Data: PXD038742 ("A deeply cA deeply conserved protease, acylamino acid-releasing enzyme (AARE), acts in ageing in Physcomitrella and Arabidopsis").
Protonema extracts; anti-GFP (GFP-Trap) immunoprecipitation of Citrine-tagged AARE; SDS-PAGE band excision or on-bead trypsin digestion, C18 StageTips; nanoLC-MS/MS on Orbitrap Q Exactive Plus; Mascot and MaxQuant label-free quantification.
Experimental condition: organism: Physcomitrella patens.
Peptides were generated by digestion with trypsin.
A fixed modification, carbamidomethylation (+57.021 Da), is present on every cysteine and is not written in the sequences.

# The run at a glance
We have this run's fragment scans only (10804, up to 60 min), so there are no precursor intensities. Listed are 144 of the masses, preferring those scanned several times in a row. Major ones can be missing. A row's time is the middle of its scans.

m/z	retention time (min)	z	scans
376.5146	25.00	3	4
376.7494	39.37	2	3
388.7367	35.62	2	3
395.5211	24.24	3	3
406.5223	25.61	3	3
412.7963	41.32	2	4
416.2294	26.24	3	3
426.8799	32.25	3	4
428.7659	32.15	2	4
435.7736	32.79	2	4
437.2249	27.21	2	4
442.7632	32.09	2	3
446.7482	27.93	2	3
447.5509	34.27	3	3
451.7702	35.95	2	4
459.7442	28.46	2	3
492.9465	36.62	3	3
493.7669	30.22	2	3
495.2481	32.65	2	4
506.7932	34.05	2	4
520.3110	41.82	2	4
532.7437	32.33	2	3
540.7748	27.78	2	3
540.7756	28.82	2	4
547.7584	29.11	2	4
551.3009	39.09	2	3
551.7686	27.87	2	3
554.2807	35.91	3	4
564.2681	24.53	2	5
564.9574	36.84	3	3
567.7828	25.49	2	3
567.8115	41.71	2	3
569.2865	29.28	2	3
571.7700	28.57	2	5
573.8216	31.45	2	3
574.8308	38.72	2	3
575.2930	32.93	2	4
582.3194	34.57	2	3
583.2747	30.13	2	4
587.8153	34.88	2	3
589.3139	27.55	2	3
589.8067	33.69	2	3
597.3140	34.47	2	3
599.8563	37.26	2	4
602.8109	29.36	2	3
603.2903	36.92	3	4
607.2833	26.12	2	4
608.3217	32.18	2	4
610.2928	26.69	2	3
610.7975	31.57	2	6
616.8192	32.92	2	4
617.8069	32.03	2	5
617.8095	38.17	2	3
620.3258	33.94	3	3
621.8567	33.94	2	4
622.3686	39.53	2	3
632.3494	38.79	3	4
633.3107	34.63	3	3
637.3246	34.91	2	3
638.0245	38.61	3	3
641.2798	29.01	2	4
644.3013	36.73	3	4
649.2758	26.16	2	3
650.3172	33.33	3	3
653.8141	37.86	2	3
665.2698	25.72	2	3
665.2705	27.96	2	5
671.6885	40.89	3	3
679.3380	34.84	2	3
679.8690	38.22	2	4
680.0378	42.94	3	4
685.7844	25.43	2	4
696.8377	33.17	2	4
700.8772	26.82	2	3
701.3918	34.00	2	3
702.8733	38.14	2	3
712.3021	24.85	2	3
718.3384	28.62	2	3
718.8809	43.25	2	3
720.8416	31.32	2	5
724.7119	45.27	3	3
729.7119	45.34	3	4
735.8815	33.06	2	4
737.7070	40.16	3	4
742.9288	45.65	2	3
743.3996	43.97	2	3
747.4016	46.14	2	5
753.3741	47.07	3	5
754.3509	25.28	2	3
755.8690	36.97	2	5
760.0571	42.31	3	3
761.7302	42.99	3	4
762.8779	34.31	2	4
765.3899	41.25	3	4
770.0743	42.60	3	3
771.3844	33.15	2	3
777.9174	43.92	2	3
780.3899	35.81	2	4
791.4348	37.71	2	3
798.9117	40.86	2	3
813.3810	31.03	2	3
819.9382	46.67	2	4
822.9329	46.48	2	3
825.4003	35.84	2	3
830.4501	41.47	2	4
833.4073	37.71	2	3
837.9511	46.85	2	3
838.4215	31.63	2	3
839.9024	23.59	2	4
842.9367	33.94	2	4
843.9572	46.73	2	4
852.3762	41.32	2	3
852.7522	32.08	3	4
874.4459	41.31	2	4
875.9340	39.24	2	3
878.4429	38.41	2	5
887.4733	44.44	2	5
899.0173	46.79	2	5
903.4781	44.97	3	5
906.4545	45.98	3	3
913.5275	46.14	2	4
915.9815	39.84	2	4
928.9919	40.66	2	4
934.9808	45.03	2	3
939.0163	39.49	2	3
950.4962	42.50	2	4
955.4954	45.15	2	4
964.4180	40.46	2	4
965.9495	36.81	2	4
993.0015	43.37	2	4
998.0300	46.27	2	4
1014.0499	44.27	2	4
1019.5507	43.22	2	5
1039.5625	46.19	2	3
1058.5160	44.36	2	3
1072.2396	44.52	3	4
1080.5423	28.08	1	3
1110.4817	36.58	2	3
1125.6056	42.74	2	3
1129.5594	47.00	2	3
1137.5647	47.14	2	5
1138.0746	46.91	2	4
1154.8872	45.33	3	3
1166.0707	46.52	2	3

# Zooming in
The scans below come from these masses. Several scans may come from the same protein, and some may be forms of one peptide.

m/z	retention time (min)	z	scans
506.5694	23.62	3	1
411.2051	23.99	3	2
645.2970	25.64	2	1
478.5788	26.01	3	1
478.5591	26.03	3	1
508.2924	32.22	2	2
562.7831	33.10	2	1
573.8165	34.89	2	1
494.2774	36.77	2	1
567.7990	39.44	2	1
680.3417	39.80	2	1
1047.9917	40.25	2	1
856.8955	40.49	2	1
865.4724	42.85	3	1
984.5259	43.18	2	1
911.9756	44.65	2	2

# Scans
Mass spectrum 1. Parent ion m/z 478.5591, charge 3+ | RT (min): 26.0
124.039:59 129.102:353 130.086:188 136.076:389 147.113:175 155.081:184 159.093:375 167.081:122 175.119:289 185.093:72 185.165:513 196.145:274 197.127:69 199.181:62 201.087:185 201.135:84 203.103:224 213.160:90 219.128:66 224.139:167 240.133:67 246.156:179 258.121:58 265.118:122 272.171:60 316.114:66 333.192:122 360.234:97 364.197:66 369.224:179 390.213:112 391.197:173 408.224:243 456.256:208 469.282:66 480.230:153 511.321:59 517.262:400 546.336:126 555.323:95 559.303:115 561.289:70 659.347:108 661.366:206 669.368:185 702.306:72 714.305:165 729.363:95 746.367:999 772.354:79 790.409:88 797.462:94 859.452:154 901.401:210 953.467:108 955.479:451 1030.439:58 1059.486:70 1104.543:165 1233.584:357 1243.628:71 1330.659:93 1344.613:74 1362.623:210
Candidate peptides:
* AEETRGEEAQWK, probability 90%
Explained peaks:
mz,ion
129.102,y1-H2O
130.086,y1-NH3
147.113,y1
159.093,immonium W
201.087,b2
333.192,y2
772.354,y6-H2O
1104.543,y9
1233.584,y10
1344.613,y11-H2O
1362.623,y11
Probable second peptide in the scan: VSTSEEKNVSPPR (3+, m/z 477.25): y1 175.119, y2 272.171, y3 369.224, y4 456.256, y5 555.323, y6 669.368, y7 797.462, y11 1243.628, y12 1330.659

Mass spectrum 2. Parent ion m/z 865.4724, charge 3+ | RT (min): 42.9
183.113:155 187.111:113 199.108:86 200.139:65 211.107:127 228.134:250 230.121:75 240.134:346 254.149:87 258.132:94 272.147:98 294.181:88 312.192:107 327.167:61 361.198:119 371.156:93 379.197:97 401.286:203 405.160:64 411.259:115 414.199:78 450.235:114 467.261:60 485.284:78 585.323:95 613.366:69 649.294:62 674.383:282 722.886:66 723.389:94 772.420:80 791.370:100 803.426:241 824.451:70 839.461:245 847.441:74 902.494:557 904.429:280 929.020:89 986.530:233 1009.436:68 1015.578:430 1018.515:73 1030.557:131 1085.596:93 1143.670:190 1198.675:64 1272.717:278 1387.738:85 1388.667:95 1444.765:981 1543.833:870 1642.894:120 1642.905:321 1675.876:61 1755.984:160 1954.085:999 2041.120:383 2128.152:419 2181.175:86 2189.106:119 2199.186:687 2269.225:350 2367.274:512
Candidate peptides:
* LNPAASSPTLVVGDEKIVESADIIR, probability 99%
Explained peaks:
mz,ion
199.108,internal-PT
200.139,a2
211.107,b2-NH3
228.134,b2
240.134,internal-PAA
294.181,y5^2
312.192,internal-PTL
327.167,internal-PAAS
379.197,b4-NH3
401.286,y3
411.259,internal-PTLV
414.199,internal-PAASS
450.235,b5-NH3
467.261,b5
674.383,y6
722.886,y13^2
723.389,y13^2 M+1
772.420,y14^2
803.426,y7
902.494,y8
929.020,y17^2
1015.578,y9
1143.670,y10
1272.717,y11
1387.738,y12
1444.765,y13
1543.833,y14
1642.905,y15
1675.876,b17-NH3
1755.984,y16
1954.085,y18
2041.120,y19
2128.152,y20
2181.175,y21-H2O
2199.186,y21
2367.274,y23

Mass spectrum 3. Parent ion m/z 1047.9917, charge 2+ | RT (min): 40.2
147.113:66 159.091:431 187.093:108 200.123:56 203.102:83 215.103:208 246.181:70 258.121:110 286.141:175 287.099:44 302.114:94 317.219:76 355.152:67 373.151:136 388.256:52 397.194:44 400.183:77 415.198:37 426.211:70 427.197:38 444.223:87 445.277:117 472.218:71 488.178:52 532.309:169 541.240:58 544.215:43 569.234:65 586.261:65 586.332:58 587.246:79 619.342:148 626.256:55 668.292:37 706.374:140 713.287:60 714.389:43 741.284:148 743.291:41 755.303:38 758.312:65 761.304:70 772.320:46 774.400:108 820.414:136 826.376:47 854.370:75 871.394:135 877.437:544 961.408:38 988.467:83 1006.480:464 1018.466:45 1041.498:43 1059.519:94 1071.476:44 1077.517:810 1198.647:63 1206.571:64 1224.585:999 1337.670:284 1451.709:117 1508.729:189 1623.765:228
Candidate peptides:
* VDAWDGNLFAEGNSSSGAAVK, probability 99%
Explained peaks:
mz,ion
147.113,y1
159.091,immonium W
215.103,b2
246.181,y2
286.141,b3
287.099,internal-DGN
302.114,internal-WD
317.219,y3
373.151,internal-DAW
388.256,y4
400.183,internal-DGNL
444.223,a4
445.277,y5
472.218,b4
488.178,internal-DAWD
532.309,y6
569.234,b5-H2O
587.246,b5
619.342,y7
626.256,b6-H2O
706.374,y8
741.284,b7-NH3
758.312,b7
820.414,y9
854.370,b8-NH3
871.394,b8
877.437,y10
988.467,y11-H2O
1006.480,y11
1018.466,b9
1077.517,y12
1206.571,y13-H2O
1224.585,y13
1337.670,y14
1451.709,y15
1508.729,y16
1623.765,y17

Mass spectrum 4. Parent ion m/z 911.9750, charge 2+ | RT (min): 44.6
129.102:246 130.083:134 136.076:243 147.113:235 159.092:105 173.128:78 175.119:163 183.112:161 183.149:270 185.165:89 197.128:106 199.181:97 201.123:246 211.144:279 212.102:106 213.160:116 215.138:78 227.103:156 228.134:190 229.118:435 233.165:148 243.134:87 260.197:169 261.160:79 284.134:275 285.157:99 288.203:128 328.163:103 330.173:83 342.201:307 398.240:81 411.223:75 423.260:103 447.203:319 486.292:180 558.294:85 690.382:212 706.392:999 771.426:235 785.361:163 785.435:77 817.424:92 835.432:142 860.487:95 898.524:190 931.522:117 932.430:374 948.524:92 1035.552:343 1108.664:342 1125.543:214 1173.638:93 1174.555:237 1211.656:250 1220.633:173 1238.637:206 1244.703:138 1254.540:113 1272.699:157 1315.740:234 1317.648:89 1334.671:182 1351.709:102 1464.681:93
Candidate peptides:
* IDLFNGQSLEPWYLK, probability 99%
Explained peaks:
mz,ion
129.102,y1-H2O
136.076,immonium Y
147.113,y1
159.092,immonium W
201.123,a2
229.118,b2
260.197,y2
342.201,b3
423.260,y3
447.203,internal-PWY
706.392,y5
817.424,y6-H2O
835.432,y6
948.524,y7
1035.552,y8
1220.633,y10
1317.648,y11-NH3
1334.671,y11

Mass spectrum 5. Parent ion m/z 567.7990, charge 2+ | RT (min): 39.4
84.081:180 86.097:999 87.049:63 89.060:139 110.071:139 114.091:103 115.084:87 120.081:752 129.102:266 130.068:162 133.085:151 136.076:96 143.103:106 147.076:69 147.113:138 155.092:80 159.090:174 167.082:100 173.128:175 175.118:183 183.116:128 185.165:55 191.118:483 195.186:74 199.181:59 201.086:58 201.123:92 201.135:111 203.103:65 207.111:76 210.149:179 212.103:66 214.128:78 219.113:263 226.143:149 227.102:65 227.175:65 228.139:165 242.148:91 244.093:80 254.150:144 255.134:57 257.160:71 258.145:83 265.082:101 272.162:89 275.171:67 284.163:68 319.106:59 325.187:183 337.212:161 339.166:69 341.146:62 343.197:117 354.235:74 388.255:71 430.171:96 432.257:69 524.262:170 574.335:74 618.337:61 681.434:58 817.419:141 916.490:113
Candidate peptides:
* AFVNEWLQK, probability 99%
Explained peaks:
mz,ion
84.081,immonium K-NH3
86.097,immonium L/I
120.081,immonium F
129.102,y1-H2O
147.113,y1
159.090,immonium W
191.118,a2
219.113,b2
257.160,y2-H2O
258.145,y2-NH3
275.171,y2
388.255,y3
430.171,internal-NEW
574.335,y4
817.419,y6
916.490,y7

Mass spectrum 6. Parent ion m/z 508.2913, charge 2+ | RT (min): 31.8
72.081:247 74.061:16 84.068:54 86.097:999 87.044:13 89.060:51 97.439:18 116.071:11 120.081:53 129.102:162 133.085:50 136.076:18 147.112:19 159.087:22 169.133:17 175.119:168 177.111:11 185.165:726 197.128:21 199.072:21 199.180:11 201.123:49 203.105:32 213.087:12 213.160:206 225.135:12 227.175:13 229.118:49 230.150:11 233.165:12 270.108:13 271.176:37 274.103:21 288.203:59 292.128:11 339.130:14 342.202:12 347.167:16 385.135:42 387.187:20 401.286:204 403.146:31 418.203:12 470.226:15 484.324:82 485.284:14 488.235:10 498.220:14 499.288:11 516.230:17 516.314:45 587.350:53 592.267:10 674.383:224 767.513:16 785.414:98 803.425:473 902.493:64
Compared with scan 2, this peptide measures about 1578.83 Da lighter. Recurring here: that scan's y3, y6, y7 and y8.
Candidate peptides:
* IVESADIIR, probability 99%
Explained peaks:
mz,ion
72.081,immonium V
86.097,immonium L/I
175.119,y1
185.165,a2
199.180,internal-II-CO
201.123,internal-VE-CO
213.160,b2
227.175,internal-II
229.118,internal-VE
271.176,y2-NH3
274.103,internal-SAD
288.203,y2
342.202,b3
387.187,internal-VESA
401.286,y3
403.146,internal-ESAD
499.288,precursor-H2O^2
516.314,y4
587.350,y5
674.383,y6
785.414,y7-H2O
803.425,y7
902.493,y8

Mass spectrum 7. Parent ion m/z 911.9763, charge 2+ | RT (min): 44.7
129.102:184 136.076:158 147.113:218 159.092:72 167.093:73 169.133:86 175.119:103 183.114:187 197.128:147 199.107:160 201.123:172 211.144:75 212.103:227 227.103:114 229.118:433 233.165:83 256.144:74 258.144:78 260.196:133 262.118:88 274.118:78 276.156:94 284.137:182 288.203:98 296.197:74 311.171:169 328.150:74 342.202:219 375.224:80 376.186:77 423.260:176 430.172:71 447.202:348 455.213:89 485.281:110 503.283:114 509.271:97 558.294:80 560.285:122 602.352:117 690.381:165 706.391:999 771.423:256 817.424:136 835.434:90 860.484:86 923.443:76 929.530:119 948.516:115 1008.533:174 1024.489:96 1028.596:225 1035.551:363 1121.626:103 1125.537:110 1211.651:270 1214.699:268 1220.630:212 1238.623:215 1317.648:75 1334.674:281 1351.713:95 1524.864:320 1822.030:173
The same precursor as scan 4 and at about the same time. Recurring here: scan 4's y2, y3, y5, y6, y7, y8, y10 and y11.
Candidate peptides:
* IDLFNGQSLEPWYLK, probability 99%
Explained peaks:
mz,ion
129.102,y1-H2O
136.076,immonium Y
147.113,y1
159.092,immonium W
201.123,a2
229.118,b2
260.196,y2
342.202,b3
376.186,internal-DLF
423.260,y3
447.202,internal-PWY
509.271,y8-H2O^2
560.285,internal-PWYL
706.391,y5
817.424,y6-H2O
835.434,y6
948.516,y7
1035.551,y8
1220.630,y10
1317.648,y11-NH3
1334.674,y11
Probable second peptide in the scan: VPTPNVSVVDLVVQVEK (2+, m/z 911.52): b2 197.128, y2 276.156, y3 375.224, y4 503.283, y5 602.352, y8 929.530, b10 1008.533, y9 1028.596, b11 1121.626, y11 1214.699, y14 1524.864

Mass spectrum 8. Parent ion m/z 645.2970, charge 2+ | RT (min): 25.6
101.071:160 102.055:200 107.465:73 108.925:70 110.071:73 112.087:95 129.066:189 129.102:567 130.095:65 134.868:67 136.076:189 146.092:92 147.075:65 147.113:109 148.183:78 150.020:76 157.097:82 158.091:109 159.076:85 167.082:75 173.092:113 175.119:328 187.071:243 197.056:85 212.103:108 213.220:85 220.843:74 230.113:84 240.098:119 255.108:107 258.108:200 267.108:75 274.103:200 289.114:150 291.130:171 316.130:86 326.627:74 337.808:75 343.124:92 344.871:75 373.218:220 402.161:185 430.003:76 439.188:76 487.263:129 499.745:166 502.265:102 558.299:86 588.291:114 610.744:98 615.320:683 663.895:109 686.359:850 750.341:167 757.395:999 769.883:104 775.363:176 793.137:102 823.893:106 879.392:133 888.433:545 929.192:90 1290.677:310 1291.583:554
Candidate peptides:
* SGEQMAAGANPTR, probability 99%
Explained peaks:
mz,ion
101.071,immonium Q
102.055,immonium E
112.087,immonium R-NH3
129.066,internal-AG
158.091,y1-NH3
159.076,internal-GE-CO
175.119,y1
187.071,internal-GE
212.103,internal-NP
230.113,internal-EQ-CO
240.098,internal-EQ-H2O
258.108,internal-EQ
274.103,b3
373.218,y3
402.161,b4
487.263,y4
499.745,y10-H2O^2
558.299,y5
615.320,y6
686.359,y7
757.395,y8
888.433,y9

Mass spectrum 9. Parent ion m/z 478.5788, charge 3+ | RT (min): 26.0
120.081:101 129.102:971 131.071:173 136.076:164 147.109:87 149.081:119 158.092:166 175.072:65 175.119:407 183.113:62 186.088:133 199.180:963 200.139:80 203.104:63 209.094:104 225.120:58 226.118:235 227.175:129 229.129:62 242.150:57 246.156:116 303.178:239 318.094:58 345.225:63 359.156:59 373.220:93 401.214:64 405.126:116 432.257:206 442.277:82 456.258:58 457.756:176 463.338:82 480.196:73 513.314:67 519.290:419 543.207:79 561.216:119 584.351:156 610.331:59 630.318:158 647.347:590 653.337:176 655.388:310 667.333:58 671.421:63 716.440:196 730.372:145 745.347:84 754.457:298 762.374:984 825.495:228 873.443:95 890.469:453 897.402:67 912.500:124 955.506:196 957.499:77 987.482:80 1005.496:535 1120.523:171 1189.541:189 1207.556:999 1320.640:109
Candidate peptides:
* LISDDKDQSSVAR, probability 99%
Explained peaks:
mz,ion
158.092,y1-NH3
175.072,internal-SS
175.119,y1
199.180,a2
227.175,b2
229.129,y2-NH3
246.156,y2
318.094,internal-SDD
345.225,y3
359.156,internal-DDK
432.257,y4
519.290,y5
647.347,y6
745.347,y7-NH3
762.374,y7
873.443,y8-NH3
890.469,y8
987.482,y9-H2O
1005.496,y9
1120.523,y10
1189.541,y11-H2O
1207.556,y11
1320.640,y12

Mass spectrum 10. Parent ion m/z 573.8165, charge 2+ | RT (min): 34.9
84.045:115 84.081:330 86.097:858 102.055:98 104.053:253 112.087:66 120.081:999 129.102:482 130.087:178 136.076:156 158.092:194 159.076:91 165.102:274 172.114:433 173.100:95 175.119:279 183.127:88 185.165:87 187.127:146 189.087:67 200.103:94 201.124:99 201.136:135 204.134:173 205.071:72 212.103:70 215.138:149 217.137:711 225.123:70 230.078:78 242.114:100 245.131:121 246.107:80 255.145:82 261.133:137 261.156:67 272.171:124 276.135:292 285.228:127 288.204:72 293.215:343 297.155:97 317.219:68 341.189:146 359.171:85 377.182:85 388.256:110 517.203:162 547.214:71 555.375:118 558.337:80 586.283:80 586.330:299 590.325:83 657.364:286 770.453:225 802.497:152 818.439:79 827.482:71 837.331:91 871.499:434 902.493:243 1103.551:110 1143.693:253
Candidate peptides:
* FQTLAGSGIPR, probability 99%
Explained peaks:
mz,ion
84.045,immonium Q-NH3
86.097,immonium L/I
112.087,immonium R-NH3
120.081,immonium F
158.092,y1-NH3
175.119,y1
255.145,y2-NH3
272.171,y2
276.135,b2
359.171,b3-H2O
377.182,b3
586.330,y6
657.364,y7
770.453,y8
871.499,y9

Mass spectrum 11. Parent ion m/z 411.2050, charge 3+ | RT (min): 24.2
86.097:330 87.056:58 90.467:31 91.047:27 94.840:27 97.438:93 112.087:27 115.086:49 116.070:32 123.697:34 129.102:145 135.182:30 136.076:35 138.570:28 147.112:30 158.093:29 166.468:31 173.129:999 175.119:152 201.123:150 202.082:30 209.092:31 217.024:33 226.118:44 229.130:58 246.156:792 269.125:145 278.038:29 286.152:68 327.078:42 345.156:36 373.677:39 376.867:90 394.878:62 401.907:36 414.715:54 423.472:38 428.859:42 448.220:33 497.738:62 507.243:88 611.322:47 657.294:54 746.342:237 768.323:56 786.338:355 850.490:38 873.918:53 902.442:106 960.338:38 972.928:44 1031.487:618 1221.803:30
Candidate peptides:
* SIERPSNSDAR, probability 99%
Explained peaks:
mz,ion
86.097,immonium L/I
87.056,immonium N
112.087,immonium R-NH3
158.093,y1-NH3
173.129,a2
175.119,y1
201.123,b2
202.082,internal-SN
229.130,y2-NH3
246.156,y2
286.152,internal-ER
373.677,y7^2
507.243,y9-H2O^2
746.342,y7
902.442,y8
1031.487,y9

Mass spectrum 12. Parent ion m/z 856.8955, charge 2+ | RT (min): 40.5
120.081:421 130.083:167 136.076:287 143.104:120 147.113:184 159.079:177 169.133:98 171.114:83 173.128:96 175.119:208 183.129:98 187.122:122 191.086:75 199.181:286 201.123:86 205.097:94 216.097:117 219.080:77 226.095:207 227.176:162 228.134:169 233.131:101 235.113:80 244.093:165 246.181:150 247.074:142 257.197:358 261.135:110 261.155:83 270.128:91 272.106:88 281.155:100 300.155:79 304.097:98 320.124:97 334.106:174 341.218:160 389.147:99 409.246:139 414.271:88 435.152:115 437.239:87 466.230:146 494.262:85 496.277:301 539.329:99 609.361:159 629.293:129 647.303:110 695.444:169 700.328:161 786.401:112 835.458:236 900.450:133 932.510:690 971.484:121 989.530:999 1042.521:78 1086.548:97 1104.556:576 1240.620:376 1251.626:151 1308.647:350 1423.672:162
Candidate peptides:
* ASMDGFDGPPELSYVK, probability 99%
Explained peaks:
mz,ion
120.081,immonium F
136.076,immonium Y
147.113,y1
173.128,internal-LS-CO
191.086,internal-SM-CO
201.123,internal-LS
205.097,internal-GF
219.080,internal-SM
246.181,y2
247.074,internal-MD
272.106,b3-H2O
304.097,internal-MDG
320.124,internal-DGF
334.106,internal-SMD
409.246,y3
435.152,internal-DGFD
437.239,internal-PPEL
496.277,y4
609.361,y5
835.458,y7
932.510,y8
989.530,y9
1086.548,y10-H2O
1104.556,y10
1251.626,y11
1308.647,y12
1423.672,y13

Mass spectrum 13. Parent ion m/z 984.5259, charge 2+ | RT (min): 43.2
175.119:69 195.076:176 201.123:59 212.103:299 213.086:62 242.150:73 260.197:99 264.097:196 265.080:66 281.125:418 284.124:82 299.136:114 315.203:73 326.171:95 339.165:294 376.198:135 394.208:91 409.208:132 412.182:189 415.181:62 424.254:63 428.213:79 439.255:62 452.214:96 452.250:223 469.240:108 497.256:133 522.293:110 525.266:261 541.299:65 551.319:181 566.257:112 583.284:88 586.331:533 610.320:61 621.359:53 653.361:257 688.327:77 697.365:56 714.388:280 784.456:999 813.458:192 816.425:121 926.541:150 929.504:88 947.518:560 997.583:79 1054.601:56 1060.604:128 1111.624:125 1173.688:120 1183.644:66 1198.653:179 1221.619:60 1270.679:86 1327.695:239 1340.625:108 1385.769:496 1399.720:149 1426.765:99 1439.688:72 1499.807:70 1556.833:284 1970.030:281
Candidate peptides:
* NPSIGNPDLIYPGEQLKL, probability 99%
Explained peaks:
mz,ion
195.076,b2-NH3
201.123,internal-SI
212.103,b2
213.086,internal-PD
242.150,internal-QL
260.197,y2
281.125,b3-H2O
284.124,internal-PGE
299.136,b3
326.171,internal-PDL
394.208,b4-H2O
412.182,internal-PGEQ
428.213,internal-GEQL
439.255,internal-PDLI
452.214,b5-NH3
469.240,b5
522.293,y9-NH3^2
525.266,internal-PGEQL
566.257,b6-NH3
583.284,b6
653.361,internal-PGEQLK
784.456,y7
929.504,y8-H2O
947.518,y8
1060.604,y9
1173.688,y10
1385.769,y12
1499.807,y13
1556.833,y14

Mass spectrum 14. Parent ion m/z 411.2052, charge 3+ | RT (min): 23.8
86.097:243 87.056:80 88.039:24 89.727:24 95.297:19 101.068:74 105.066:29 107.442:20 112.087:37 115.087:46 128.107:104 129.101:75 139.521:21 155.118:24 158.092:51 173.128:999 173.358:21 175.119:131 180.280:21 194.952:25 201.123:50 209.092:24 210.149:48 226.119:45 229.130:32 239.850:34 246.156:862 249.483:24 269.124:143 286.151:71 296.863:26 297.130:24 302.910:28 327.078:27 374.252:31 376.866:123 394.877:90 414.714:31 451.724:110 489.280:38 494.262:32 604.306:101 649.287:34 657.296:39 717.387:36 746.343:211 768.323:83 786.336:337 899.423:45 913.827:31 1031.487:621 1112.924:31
Same precursor as scan 11 and at about the same time. The peaks in common include that scan's b2, y1, y2, y7 and y9.
Candidate peptides:
* SIERPSNSDAR, probability 99%
Explained peaks:
mz,ion
86.097,immonium L/I
87.056,immonium N
88.039,immonium D
112.087,immonium R-NH3
158.092,y1-NH3
173.128,a2
175.119,y1
201.123,b2
229.130,y2-NH3
246.156,y2
286.151,internal-ER
451.724,y8^2
649.287,y6
746.343,y7
1031.487,y9

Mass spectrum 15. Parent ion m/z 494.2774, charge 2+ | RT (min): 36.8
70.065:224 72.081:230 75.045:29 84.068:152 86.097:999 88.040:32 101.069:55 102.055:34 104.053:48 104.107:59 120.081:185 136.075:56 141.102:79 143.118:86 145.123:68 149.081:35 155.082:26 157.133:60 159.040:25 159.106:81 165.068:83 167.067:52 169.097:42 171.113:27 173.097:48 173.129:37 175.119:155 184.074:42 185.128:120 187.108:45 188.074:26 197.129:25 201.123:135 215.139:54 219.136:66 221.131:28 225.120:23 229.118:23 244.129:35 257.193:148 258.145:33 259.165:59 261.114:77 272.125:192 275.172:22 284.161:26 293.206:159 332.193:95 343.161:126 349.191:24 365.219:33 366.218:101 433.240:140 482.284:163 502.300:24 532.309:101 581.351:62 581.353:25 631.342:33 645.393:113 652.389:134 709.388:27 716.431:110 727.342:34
Candidate peptides: unknown

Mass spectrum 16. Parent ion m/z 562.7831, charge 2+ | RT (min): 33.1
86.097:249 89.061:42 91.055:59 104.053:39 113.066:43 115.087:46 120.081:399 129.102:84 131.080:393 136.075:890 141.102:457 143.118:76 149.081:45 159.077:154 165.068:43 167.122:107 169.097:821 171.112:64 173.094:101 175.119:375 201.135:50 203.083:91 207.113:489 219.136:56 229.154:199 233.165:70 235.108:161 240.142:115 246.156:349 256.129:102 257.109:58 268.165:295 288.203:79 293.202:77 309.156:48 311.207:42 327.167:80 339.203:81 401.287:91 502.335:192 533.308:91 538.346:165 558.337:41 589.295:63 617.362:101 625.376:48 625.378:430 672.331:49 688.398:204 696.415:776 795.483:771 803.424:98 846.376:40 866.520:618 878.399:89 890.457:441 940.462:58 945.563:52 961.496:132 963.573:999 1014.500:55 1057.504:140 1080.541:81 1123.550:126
Candidate peptides:
* YASDADTLLR, probability 99%
Explained peaks:
mz,ion
86.097,immonium L/I
136.075,immonium Y
175.119,y1
207.113,a2
235.108,b2
288.203,y2
401.287,y3
502.335,y4
617.362,y5
688.398,y6
803.424,y7
890.457,y8
961.496,y9
Probable second peptide in the scan: SAPAVASHLLR (2+, m/z 561.33): b2 159.077, b3 256.129, b4 327.167, y4 538.346, y5 625.378, y6 696.415, y7 795.483, y8 866.520, y9 963.573

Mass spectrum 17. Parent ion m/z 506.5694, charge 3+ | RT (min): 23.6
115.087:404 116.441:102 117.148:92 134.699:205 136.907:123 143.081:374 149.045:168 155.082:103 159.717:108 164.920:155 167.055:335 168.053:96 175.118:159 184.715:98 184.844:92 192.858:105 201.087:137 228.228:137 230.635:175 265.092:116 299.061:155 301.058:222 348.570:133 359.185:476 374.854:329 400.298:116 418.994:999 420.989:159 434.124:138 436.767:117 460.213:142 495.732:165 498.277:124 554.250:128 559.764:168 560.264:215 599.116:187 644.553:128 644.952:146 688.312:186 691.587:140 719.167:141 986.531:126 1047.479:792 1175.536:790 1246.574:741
Candidate peptides:
* AAEAGAGASDAADRER, probability 99%
Explained peaks:
mz,ion
115.087,a2
143.081,b2
175.118,y1
201.087,internal-AE
230.635,y3^2
359.185,y6^2
460.213,y8^2
495.732,y9^2
559.764,y11^2
560.264,y11^2 M+1
688.312,y14^2
1047.479,y10
1175.536,y12
1246.574,y13

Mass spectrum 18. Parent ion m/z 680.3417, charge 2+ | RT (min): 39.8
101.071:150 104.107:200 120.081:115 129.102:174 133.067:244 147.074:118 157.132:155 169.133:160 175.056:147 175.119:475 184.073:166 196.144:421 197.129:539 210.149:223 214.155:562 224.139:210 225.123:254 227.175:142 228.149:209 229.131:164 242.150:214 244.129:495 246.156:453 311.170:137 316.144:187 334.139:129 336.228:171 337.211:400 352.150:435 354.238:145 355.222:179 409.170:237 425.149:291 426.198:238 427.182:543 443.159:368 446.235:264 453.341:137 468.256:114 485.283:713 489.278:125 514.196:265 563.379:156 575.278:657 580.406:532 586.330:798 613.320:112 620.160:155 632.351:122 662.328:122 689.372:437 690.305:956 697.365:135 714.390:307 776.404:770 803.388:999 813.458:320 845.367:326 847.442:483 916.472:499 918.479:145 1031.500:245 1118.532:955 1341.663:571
Candidate peptides:
* QLSDLLDEAEAR, probability 99%
Explained peaks:
mz,ion
101.071,a1
175.119,y1
214.155,a2
224.139,b2-H2O
225.123,b2-NH3
229.131,y2-NH3
242.150,b2
246.156,y2
311.170,b3-H2O
426.198,b4-H2O
427.182,b4-NH3
446.235,y4
575.278,y5
690.305,y6
803.388,y7
916.472,y8
1031.500,y9
1118.532,y10

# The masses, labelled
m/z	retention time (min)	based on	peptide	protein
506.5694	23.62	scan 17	AAEAGAGASDAADRER	LysM domain-containing protein (A0A2K1KDW3)
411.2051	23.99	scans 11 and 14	SIERPSNSDAR	TCHQD5
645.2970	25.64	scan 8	SGEQMAAGANPTR	MHD1 domain-containing protein (A0A2K1KCV6)
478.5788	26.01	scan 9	LISDDKDQSSVAR	MHD1 domain-containing protein (A0A2K1KCV6)
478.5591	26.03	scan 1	AEETRGEEAQWK	LysM domain-containing protein (A0A2K1KDW3)
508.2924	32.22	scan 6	IVESADIIR	TCHQD5
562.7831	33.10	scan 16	YASDADTLLR	MHD1 domain-containing protein (A0A2K1KCV6)
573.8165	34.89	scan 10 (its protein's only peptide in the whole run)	FQTLAGSGIPR	Galactose oxidase-like Early set domain-containing protein (A9S9F5) (rests on one peptide)
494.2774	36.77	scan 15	unknown	-
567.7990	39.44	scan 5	AFVNEWLQK	TCHQD5
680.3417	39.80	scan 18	QLSDLLDEAEAR	TCHQD5
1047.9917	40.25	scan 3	VDAWDGNLFAEGNSSSGAAVK	TCHQD5
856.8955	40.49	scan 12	ASMDGFDGPPELSYVK	MHD1 domain-containing protein (A0A2K1KCV6)
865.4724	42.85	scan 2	LNPAASSPTLVVGDEKIVESADIIR	a variant or close relative of TCHQD5
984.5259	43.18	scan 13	NPSIGNPDLIYPGEQLKL	LysM domain-containing protein (A0A2K1KDW3)
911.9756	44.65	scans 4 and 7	IDLFNGQSLEPWYLK	TCHQD5

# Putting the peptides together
- Scans 1, 13 and 17: 3 peptides of LysM domain-containing protein (PHYPA_008345, A0A2K1KDW3, Physcomitrium patens). These scans cover residues 254-269, 333-344 and 444-461 of its 461 residues.
- Scans 2, 3, 4, 5, 6, 7, 11, 14 and 18: 7 peptides of TCHQD class glutathione S-transferase (TCHQD5, K9Y428, Physcomitrium patens) or of its close relatives.
- Scans 8, 9, 12 and 16: 4 peptides of MHD1 domain-containing protein (LOC112284881, A0A2K1KCV6, Physcomitrium patens). These scans cover residues 487-502, 543-555, 1069-1081 and 1087-1096 of its 1119 residues.